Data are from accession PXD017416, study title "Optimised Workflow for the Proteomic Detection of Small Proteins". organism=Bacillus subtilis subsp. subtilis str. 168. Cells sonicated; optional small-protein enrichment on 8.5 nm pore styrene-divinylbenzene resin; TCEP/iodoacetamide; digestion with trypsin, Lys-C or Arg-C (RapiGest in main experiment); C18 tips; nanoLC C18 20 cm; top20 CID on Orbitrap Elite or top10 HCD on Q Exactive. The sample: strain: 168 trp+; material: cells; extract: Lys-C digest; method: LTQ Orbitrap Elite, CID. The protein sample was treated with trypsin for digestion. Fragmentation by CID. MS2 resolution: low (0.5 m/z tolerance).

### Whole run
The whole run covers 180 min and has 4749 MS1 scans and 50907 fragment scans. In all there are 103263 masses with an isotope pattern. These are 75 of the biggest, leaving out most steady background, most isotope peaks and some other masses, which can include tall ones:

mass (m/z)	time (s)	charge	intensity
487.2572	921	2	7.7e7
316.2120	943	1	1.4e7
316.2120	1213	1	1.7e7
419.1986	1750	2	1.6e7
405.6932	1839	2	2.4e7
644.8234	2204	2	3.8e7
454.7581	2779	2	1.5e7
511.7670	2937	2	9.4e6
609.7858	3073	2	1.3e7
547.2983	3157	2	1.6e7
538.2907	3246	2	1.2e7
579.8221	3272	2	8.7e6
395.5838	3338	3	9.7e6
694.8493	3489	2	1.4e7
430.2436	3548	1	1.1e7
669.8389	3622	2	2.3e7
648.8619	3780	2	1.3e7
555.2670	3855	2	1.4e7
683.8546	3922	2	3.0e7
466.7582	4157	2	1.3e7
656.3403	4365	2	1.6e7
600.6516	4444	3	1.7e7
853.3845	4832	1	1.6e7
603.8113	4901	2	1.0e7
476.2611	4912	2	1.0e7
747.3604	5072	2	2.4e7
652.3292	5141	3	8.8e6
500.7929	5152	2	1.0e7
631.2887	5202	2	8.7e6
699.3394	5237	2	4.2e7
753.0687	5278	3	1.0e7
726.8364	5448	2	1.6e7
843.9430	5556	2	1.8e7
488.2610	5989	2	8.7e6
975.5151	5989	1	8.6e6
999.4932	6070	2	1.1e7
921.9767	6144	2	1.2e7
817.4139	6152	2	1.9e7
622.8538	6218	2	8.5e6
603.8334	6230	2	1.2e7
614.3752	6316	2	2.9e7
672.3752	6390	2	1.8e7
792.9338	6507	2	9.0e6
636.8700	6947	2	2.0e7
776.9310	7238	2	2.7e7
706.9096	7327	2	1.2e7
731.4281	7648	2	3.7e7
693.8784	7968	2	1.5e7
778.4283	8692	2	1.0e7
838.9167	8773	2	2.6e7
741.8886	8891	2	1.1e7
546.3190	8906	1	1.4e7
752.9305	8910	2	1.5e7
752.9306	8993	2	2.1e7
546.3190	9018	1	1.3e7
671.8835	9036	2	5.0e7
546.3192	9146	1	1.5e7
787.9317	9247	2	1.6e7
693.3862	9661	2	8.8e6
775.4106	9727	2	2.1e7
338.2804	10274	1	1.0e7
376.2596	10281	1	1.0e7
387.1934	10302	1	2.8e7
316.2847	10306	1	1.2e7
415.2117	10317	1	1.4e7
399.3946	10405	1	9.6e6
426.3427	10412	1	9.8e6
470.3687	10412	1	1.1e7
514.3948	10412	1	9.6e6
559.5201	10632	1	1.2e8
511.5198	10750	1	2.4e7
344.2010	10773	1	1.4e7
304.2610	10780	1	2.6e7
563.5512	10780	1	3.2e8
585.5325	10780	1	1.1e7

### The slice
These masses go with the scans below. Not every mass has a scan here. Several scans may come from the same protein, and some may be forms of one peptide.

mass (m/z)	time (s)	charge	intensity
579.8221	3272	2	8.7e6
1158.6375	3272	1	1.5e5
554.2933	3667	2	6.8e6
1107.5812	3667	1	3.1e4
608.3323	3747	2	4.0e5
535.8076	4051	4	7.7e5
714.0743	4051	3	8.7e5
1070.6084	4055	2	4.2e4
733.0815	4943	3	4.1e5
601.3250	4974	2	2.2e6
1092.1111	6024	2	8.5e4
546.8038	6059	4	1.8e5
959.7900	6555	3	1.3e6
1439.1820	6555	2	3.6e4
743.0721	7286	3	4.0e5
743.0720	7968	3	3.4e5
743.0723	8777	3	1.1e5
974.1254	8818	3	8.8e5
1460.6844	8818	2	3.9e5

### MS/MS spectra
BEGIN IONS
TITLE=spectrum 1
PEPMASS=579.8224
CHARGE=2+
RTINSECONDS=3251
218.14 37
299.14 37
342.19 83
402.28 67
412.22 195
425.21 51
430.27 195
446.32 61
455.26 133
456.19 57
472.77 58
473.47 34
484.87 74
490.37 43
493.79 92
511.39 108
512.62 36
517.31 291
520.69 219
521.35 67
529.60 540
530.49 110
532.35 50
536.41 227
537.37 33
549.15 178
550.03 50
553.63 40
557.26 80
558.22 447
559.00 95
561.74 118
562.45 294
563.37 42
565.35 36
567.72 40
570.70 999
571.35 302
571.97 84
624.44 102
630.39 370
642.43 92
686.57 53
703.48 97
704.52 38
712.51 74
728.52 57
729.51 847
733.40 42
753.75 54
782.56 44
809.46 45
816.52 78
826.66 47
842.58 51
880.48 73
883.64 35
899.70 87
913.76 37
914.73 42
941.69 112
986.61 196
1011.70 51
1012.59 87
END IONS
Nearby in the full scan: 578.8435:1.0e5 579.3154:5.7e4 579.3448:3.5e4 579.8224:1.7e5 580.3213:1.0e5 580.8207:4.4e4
Top hit: TASGIVLPDSAK, 99%
Protein: Co-chaperonin GroES (groES, P28599)
Ions assigned:
- y2, 218.14
- b4-18, 299.14
- b5-18, 412.22
- b5, 430.27
- y10^2, 493.79
- b6-18, 511.39
- y5, 517.31
- y11^2, 529.60
- precursor-18^2, 570.70
- b7-18, 624.44
- y6, 630.39
- b7, 642.43
- y7-17, 712.51
- y7, 729.51
- y8, 842.58
- y9, 899.70
- b10, 941.69
- y10, 986.61
- b11, 1012.59

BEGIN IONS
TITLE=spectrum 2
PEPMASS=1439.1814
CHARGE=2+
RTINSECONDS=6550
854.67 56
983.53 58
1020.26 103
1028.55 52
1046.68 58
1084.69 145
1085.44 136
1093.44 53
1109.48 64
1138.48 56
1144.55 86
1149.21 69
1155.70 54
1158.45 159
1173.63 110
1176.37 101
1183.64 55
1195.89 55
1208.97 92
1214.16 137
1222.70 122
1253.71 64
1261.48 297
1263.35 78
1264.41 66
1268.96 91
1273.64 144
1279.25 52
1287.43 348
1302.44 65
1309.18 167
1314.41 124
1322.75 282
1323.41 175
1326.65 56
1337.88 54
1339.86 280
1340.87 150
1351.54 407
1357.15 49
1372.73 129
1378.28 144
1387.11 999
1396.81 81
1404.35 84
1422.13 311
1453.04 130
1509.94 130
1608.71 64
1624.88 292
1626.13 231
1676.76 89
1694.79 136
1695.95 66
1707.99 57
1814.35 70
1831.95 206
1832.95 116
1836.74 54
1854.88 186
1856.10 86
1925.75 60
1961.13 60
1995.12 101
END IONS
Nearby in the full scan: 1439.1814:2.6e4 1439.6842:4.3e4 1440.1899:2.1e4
Top hit: IQDAVLNEYHRLGDTEALEFEEAGAS, 99%
Protein: Putative septation protein SpoVG (spoVG, P28015)
Ions assigned:
- b18^2, 1020.26
- b9-18, 1028.55
- b9, 1046.68
- b19^2, 1084.69
- a10, 1155.70
- b20^2, 1158.45
- y21^2, 1176.37
- b10, 1183.64
- b21^2, 1222.70
- y12, 1253.71
- y23^2, 1261.48
- b22^2, 1287.43
- b11-17, 1322.75
- b11, 1339.86
- b11+i, 1340.87
- b24^2, 1351.54
- b25^2, 1387.11
- b12, 1453.04
- b13, 1509.94
- b14, 1624.88
- y16, 1694.79
- y16+i, 1695.95
- b15-18, 1707.99
- y17, 1831.95
- y17+i, 1832.95
- b16, 1854.88
- y18, 1995.12

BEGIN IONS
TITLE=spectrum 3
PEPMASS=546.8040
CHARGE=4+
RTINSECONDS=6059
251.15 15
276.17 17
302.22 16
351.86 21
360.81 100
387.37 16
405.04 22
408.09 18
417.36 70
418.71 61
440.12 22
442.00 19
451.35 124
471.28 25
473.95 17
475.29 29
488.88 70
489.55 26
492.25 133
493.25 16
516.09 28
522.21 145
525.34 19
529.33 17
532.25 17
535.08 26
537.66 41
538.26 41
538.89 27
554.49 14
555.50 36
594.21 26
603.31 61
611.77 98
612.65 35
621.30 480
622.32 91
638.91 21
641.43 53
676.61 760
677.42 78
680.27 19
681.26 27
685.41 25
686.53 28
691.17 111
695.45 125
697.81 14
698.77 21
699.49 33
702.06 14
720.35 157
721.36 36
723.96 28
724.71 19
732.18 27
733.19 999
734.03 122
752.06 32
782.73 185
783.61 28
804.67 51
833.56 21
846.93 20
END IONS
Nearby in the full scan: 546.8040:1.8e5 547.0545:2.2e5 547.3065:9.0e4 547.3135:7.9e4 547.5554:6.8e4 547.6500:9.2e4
Top hit: MLKPLGDRVVIELVESEEK, 99%
Protein: Co-chaperonin GroES (groES, P28599)
Ions assigned:
- y6^2, 360.81
- b12^3, 451.35
- y4, 492.25
- y4+i, 493.25
- b14^3, 522.21
- y9^2, 538.26
- b11^2, 611.77
- y5, 621.30
- y5+i, 622.32
- b12^2, 676.61
- y6, 720.35
- y6+i, 721.36
- b13^2, 733.19
- b14^2, 782.73
- y7, 833.56

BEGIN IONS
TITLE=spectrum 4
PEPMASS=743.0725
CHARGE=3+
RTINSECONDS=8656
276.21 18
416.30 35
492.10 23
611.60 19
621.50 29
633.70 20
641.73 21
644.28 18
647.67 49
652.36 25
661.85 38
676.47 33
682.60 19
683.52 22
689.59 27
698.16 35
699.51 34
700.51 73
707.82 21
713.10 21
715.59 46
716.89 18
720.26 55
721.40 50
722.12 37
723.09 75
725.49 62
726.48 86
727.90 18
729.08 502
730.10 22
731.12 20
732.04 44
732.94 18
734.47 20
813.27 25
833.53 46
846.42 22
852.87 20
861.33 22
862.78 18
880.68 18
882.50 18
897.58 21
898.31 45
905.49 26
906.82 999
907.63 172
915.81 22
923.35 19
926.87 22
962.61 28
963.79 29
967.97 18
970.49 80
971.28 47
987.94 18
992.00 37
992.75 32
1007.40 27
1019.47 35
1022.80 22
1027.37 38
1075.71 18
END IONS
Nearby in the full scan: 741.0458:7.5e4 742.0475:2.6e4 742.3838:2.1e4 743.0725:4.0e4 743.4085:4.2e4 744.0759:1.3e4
Relative to scan 3, this peptide measures about 43.01 Da heavier. The peaks in common include that scan's y6 and y7. Moved by the same mass, divided by the ion's charge: scan 3's b12^2 to 698.16.
Top hit: [Carbamyl]-MLKPLGDRVVIELVESEEK, 80%
Protein: Co-chaperonin GroES (groES, P28599), if the peptide is right
Ions assigned:
- b3, 416.30
- b6, 683.52
- b12^2, 698.16
- y12^2, 715.59
- y6, 720.26
- y7, 833.53
- y16^2, 906.82
- y8, 962.61
- y17^2, 970.49
- y18^2, 1027.37

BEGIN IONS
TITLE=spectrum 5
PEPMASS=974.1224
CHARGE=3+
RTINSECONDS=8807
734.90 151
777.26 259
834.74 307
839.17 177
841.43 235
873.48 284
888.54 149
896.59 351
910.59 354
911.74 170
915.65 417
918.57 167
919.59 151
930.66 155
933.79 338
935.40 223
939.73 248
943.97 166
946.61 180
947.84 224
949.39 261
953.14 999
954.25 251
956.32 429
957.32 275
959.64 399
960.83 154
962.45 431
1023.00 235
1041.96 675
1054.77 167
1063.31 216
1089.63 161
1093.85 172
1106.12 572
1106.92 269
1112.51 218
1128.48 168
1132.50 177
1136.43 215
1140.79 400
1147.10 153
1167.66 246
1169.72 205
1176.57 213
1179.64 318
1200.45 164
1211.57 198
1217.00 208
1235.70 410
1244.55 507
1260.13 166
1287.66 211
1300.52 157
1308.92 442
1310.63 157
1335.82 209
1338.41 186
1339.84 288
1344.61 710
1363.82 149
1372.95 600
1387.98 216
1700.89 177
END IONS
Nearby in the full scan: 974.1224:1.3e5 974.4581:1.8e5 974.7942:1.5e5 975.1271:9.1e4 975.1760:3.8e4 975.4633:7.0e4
Top hit: unidentified

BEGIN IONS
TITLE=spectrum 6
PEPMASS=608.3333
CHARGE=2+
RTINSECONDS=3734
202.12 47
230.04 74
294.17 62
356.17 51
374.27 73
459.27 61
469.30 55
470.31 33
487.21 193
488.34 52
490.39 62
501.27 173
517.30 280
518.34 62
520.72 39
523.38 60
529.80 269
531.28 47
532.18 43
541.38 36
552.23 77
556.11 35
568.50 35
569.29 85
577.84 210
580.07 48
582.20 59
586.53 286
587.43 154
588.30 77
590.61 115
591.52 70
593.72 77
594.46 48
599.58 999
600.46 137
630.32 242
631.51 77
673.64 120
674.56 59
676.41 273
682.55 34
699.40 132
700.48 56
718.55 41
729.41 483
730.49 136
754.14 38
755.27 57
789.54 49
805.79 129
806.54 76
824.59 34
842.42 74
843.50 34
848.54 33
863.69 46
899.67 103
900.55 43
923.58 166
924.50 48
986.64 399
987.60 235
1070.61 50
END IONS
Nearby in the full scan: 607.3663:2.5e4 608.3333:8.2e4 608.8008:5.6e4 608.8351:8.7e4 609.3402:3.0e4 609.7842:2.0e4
Against scan 1, the neutral mass is about 57.02 Da heavier. Shared peaks include that scan's y5, y6, y7, y8, y9, y10 and y11^2. Moved by the same mass: that scan's b5 to 487.21, b7 to 699.40.
Top hit: [Carbamidomethyl]-TASGIVLPDSAK, 70%
Protein: Co-chaperonin GroES (groES, P28599), if the peptide is right
Ions assigned:
- a2, 202.12
- b2, 230.04
- b4-18, 356.17
- b4, 374.27
- a5, 459.27
- b5-18, 469.30
- b5, 487.21
- b5+i, 488.34
- y5, 517.30
- y5+i, 518.34
- y11^2, 529.80
- b6, 586.53
- precursor-18^2, 599.58
- y6, 630.32
- y6+i, 631.51
- b7, 699.40
- b7+i, 700.48
- y7, 729.41
- y7+i, 730.49
- y8-18, 824.59
- y8, 842.42
- y8+i, 843.50
- y9, 899.67
- y9+i, 900.55
- y10, 986.64
- y10+i, 987.60

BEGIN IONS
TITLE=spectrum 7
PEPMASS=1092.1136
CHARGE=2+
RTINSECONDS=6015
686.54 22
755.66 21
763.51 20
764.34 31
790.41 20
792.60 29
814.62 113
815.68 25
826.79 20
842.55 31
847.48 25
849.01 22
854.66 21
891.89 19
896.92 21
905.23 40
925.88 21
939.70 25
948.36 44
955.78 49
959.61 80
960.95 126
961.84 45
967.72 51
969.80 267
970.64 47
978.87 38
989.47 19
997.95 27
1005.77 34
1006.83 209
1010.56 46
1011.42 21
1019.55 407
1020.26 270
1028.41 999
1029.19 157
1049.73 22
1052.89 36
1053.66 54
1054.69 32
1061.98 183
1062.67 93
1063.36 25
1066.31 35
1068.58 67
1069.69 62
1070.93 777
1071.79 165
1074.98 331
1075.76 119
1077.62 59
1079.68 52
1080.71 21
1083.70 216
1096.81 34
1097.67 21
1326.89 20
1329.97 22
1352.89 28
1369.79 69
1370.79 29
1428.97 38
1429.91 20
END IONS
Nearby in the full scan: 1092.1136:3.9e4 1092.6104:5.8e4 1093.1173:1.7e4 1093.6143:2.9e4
Top hit: [Carbamyl]-IVAAGSGRVLESGERVALEVK, 75%
Protein: Co-chaperonin GroES (groES, P28599), if the peptide is right
Ions assigned:
- y7, 814.62
- y7+i, 815.68
- b9, 854.66
- b10, 967.72
- b19^2, 969.80
- b20^2, 1019.55
- b11-17, 1079.68
- b11-17+i, 1080.71
- b11, 1096.81
- b11+i, 1097.67
- y12, 1329.97
- b14-17, 1352.89
- b14, 1369.79
- b14+i, 1370.79
- y13, 1428.97
- y13+i, 1429.91

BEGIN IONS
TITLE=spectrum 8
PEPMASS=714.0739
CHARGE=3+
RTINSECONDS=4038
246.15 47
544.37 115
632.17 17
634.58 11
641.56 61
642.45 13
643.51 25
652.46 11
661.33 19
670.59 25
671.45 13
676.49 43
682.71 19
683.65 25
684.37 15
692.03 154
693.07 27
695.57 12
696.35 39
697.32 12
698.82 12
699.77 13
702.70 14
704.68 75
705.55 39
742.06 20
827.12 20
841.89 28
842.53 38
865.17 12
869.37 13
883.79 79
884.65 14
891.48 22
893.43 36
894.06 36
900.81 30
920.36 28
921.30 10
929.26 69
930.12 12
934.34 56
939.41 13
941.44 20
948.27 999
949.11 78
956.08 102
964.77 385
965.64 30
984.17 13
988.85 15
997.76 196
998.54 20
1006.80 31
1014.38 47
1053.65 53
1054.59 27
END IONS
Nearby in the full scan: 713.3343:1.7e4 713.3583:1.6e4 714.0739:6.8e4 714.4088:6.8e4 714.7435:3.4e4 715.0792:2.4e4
Top hit: IVAAGSGRVLESGERVALEVK, 99%
Protein: Co-chaperonin GroES (groES, P28599)
Ions assigned:
- y2, 246.15
- y10^2, 544.37
- b17^2, 827.12
- b18^2, 883.79
- y17^2, 893.43
- y18^2, 929.26
- b19^2, 948.27
- y19^2, 964.77
- b20^2, 997.76
- y20^2, 1014.38
- b11, 1053.65
- b11+i, 1054.59

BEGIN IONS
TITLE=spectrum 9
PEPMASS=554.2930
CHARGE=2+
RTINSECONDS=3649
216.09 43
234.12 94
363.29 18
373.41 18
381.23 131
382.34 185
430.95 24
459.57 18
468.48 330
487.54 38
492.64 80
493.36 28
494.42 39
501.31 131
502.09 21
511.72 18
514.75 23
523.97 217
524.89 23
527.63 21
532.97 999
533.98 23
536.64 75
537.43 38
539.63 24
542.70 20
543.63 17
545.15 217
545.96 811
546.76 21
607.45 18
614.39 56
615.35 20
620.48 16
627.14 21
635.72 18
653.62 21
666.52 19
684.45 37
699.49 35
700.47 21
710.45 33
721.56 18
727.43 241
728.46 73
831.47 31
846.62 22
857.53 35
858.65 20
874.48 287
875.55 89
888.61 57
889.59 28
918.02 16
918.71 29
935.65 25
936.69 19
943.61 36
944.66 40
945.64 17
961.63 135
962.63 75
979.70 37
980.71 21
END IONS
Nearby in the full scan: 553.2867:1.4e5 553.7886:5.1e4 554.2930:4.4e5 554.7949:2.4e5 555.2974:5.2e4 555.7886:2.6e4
Top hit: [Carbamyl]-EGDRIIFSK, 90%
Protein: Co-chaperonin GroES (groES, P28599)
Ions assigned:
- y2, 234.12
- y3, 381.23
- y6^2, 382.34
- y8^2, 468.48
- y4, 494.42
- b4, 501.31
- precursor-18^2, 545.15
- b5, 614.39
- b5+i, 615.35
- a6, 699.49
- b6-17, 710.45
- b6, 727.43
- b6+i, 728.46
- b7-17, 857.53
- b7-17+i, 858.65
- b7, 874.48
- b7+i, 875.55
- y8, 935.65
- b8-18, 943.61
- b8, 961.63
- b8+i, 962.63

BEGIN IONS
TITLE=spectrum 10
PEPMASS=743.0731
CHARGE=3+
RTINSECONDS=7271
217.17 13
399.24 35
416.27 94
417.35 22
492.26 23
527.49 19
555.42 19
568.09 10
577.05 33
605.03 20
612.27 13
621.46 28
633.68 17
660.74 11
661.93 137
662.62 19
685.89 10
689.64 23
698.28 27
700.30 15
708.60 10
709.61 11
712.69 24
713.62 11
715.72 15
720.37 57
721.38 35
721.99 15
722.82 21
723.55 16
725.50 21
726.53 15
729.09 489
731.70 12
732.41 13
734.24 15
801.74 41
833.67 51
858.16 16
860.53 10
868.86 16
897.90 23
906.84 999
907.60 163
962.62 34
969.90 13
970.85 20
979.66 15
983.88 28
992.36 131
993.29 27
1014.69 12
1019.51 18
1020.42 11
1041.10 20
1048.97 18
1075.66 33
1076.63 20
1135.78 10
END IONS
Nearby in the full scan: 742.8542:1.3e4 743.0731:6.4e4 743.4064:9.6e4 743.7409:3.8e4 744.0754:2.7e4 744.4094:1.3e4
Relative to scan 3, the neutral mass is about 43.01 Da heavier. Shared peaks include that scan's y4, y5, y6 and y7. Moved by the same mass, divided by the ion's charge: that scan's b12^2 to 698.28.
Top hit: [Carbamyl]-MLKPLGDRVVIELVESEEK, 55%; or MLK[Carbamyl]PLGDRVVIELVESEEK, 35%
Protein: Co-chaperonin GroES (groES, P28599)
Ions assigned for the leading candidate:
- b3-17, 399.24
- b3, 416.27
- y4, 492.26
- b10^2, 577.05
- y16^3, 605.03
- y5, 621.46
- b12^2, 698.28
- y6, 720.37
- y6+i, 721.38
- y14^2, 801.74
- y7, 833.67
- y16^2, 906.84
- y8, 962.62
- y17^2, 970.85
- y9, 1075.66
- y9+i, 1076.63

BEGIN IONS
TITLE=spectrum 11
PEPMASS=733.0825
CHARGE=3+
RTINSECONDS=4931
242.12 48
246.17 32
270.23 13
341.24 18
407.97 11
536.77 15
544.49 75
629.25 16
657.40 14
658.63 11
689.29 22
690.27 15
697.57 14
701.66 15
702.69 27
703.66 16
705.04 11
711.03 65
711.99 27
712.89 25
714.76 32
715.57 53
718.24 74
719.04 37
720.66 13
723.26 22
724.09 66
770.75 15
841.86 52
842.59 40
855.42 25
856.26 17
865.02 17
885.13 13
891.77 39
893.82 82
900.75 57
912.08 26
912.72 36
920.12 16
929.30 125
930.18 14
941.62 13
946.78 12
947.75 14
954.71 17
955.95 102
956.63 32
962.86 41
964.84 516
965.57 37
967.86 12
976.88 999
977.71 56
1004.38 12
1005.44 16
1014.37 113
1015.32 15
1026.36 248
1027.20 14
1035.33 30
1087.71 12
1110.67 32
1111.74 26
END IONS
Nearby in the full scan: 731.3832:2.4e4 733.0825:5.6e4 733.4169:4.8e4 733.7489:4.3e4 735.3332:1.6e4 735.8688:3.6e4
Against scan 8, the neutral mass is about 57.03 Da heavier. Shared peaks include scan 8's y2, y10^2, y17^2, y18^2, y19^2 and y20^2. Shifted by that mass, divided by the ion's charge: that scan's b11 to 1110.67, b17^2 to 855.42, b18^2 to 912.08, b19^2 to 976.88, b20^2 to 1026.36.
Top hit: [Carbamidomethyl]-IVAAGSGRVLESGERVALEVK, 85%
Protein: Co-chaperonin GroES (groES, P28599)
Ions assigned:
- a2, 242.12
- y2, 246.17
- y10^2, 544.49
- b17^2, 855.42
- y17^2, 893.82
- b18^2, 912.08
- y18^2, 929.30
- y19-18^2 or y19-17^2, 955.95
- y19^2, 964.84
- b19^2, 976.88
- y20^2, 1014.37
- b20^2, 1026.36
- b11, 1110.67
- b11+i, 1111.74

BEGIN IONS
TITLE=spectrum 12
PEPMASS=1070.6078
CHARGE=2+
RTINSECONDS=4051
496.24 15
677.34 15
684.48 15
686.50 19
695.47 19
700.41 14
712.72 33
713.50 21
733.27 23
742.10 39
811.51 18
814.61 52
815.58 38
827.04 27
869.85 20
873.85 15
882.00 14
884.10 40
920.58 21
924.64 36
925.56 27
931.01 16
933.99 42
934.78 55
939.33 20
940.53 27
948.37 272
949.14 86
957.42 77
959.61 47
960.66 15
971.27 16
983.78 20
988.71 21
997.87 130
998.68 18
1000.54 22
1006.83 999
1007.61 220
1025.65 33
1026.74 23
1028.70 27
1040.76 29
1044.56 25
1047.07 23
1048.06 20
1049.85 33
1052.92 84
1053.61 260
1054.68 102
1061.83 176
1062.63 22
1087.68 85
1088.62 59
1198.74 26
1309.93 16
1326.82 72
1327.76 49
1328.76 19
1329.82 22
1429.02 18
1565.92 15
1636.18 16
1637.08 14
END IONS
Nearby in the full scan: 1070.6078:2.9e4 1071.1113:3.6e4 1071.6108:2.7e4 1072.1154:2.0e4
The same neutral mass as scan 8, at another charge and at about the same time. The peaks in common include that scan's b11, b17^2, b19^2 and b20^2.
Top hit: IVAAGSGRVLESGERVALEVK, 99%
Protein: Co-chaperonin GroES (groES, P28599)
Ions assigned:
- b8-17, 695.47
- b9, 811.51
- y7, 814.61
- b17^2, 827.04
- b10, 924.64
- b19^2, 948.37
- b20^2, 997.87
- y9, 1000.54
- a11, 1025.65
- b11, 1053.61
- b11+i, 1054.68
- precursor-18^2, 1061.83
- y10, 1087.68
- y10+i, 1088.62
- y11-18, 1198.74
- b14, 1326.82
- b14+i, 1327.76
- y12, 1329.82

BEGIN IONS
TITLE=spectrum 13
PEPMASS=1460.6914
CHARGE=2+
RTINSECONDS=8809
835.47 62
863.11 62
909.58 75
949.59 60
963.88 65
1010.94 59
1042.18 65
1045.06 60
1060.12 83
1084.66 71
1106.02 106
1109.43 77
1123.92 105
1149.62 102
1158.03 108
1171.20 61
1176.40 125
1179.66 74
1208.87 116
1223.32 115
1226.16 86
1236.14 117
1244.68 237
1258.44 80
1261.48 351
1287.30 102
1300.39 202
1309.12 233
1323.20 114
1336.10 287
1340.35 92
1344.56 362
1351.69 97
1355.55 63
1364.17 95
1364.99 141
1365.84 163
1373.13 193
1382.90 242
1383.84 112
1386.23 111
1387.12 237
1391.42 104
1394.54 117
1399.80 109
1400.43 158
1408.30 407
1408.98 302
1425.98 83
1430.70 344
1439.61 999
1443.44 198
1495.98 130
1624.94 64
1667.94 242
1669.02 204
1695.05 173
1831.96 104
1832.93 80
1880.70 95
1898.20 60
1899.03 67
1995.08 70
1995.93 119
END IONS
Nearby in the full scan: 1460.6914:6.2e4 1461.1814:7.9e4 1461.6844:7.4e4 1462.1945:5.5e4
Against scan 2, the neutral mass is about 43.02 Da heavier. Recurring here: scan 2's y16, y17, y18, y21^2 and y23^2. Moved by the same mass, divided by the ion's charge: that scan's b11 to 1382.90, b12 to 1495.98, b14 to 1667.94, b16 to 1898.20, b25^2 to 1408.30.
Top hit: [Carbamyl]-IQDAVLNEYHRLGDTEALEFEEAGAS, 75%
Protein: Putative septation protein SpoVG (spoVG, P28015), if the peptide is right
Ions assigned:
- b8-17, 909.58
- b16^2, 949.59
- y21^2, 1176.40
- b10-18, 1208.87
- y23^2, 1261.48
- b23^2, 1344.56
- b11-18, 1364.99
- b11-17, 1365.84
- b11, 1382.90
- b11+i, 1383.84
- b25^2, 1408.30
- y14, 1425.98
- b12, 1495.98
- b14, 1667.94
- b14+i, 1669.02
- y16, 1695.05
- y17, 1831.96
- y17+i, 1832.93
- b16, 1898.20
- b16+i, 1899.03
- y18, 1995.08

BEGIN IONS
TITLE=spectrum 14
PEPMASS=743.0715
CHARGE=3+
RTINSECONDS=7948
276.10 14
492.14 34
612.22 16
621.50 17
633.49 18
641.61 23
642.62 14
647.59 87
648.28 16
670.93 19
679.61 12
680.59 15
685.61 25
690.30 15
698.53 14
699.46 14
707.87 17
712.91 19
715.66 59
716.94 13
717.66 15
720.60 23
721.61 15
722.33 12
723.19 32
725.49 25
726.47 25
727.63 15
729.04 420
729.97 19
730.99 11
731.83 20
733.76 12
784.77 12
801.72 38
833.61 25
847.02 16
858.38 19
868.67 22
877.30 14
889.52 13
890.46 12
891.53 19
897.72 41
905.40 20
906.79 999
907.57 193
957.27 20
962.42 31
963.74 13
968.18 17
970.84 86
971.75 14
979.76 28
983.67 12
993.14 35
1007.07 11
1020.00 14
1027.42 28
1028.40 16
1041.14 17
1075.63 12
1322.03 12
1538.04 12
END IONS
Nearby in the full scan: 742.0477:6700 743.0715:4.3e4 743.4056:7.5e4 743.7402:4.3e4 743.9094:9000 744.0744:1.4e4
Against scan 3, this peptide measures about 43.01 Da heavier. Shared peaks include scan 3's y4, y6 and y7.
Top hit: [Carbamyl]-MLKPLGDRVVIELVESEEK, 85%
Protein: Co-chaperonin GroES (groES, P28599)
Ions assigned:
- y4, 492.14
- y17^3, 647.59
- y12^2, 715.66
- y6, 720.60
- y14^2, 801.72
- y7, 833.61
- b15^2, 868.67
- y16-18^2, 897.72
- y16^2, 906.79
- y8, 962.42
- y17^2, 970.84
- y18^2, 1027.42

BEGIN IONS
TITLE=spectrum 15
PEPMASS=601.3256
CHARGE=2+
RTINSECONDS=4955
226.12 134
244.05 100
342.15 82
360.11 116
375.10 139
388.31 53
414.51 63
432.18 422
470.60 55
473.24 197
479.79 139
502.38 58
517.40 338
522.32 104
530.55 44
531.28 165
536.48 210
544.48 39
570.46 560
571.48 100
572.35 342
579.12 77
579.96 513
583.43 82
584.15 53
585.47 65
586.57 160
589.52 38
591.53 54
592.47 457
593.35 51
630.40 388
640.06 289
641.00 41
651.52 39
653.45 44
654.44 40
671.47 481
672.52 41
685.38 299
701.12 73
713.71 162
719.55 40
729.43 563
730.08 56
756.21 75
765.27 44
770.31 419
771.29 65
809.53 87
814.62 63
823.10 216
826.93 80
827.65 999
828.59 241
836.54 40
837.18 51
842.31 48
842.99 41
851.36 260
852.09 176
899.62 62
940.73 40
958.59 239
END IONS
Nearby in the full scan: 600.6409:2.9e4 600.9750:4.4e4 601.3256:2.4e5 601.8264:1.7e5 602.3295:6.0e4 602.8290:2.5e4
Top hit: [Carbamyl]-TASGIVLPDSAK, 40%
Protein: Co-chaperonin GroES (groES, P28599), if the peptide is right
Ions assigned:
- b4-18, 342.15
- b4, 360.11
- b5, 473.24
- y5, 517.40
- b6, 572.35
- precursor-18^2, 592.47
- y6, 630.40
- b7, 685.38
- y7, 729.43
- y9, 899.62

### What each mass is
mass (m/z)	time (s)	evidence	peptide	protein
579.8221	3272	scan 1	TASGIVLPDSAK	groES
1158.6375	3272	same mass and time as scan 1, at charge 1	TASGIVLPDSAK	groES
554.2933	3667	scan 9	[Carbamyl]-EGDRIIFSK	groES
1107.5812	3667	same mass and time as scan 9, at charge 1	[Carbamyl]-EGDRIIFSK	groES
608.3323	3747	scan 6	[Carbamidomethyl]-TASGIVLPDSAK (uncertain)	groES, if the peptide is right
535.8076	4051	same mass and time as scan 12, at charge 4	IVAAGSGRVLESGERVALEVK	groES
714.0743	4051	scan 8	IVAAGSGRVLESGERVALEVK	groES
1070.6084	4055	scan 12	IVAAGSGRVLESGERVALEVK	groES
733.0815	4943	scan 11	[Carbamidomethyl]-IVAAGSGRVLESGERVALEVK	groES
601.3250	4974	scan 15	[Carbamyl]-TASGIVLPDSAK (only a guess)	groES, if the peptide is right
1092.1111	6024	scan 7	[Carbamyl]-IVAAGSGRVLESGERVALEVK (uncertain)	groES, if the peptide is right
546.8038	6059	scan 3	MLKPLGDRVVIELVESEEK	groES
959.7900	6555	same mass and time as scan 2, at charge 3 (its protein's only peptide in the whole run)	IQDAVLNEYHRLGDTEALEFEEAGAS	spoVG (rests on one peptide)
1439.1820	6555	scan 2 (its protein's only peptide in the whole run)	IQDAVLNEYHRLGDTEALEFEEAGAS	spoVG (rests on one peptide)
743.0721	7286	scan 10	[Carbamyl]-MLKPLGDRVVIELVESEEK (site uncertain)	groES
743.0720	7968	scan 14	[Carbamyl]-MLKPLGDRVVIELVESEEK	groES
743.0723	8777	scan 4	[Carbamyl]-MLKPLGDRVVIELVESEEK (uncertain)	groES, if the peptide is right
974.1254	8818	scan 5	unknown	-
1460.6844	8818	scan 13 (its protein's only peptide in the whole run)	[Carbamyl]-IQDAVLNEYHRLGDTEALEFEEAGAS (uncertain)	spoVG, if the peptide is right (rests on one peptide)

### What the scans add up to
- Scans 1, 3, 8, 9, 10, 11, 12 and 14: 4 peptides of Co-chaperonin GroES (groES, P28599). These scans cover residues 1-31 and 39-68 of its 94 residues. Scans 4, 6, 7 and 15 may belong here too.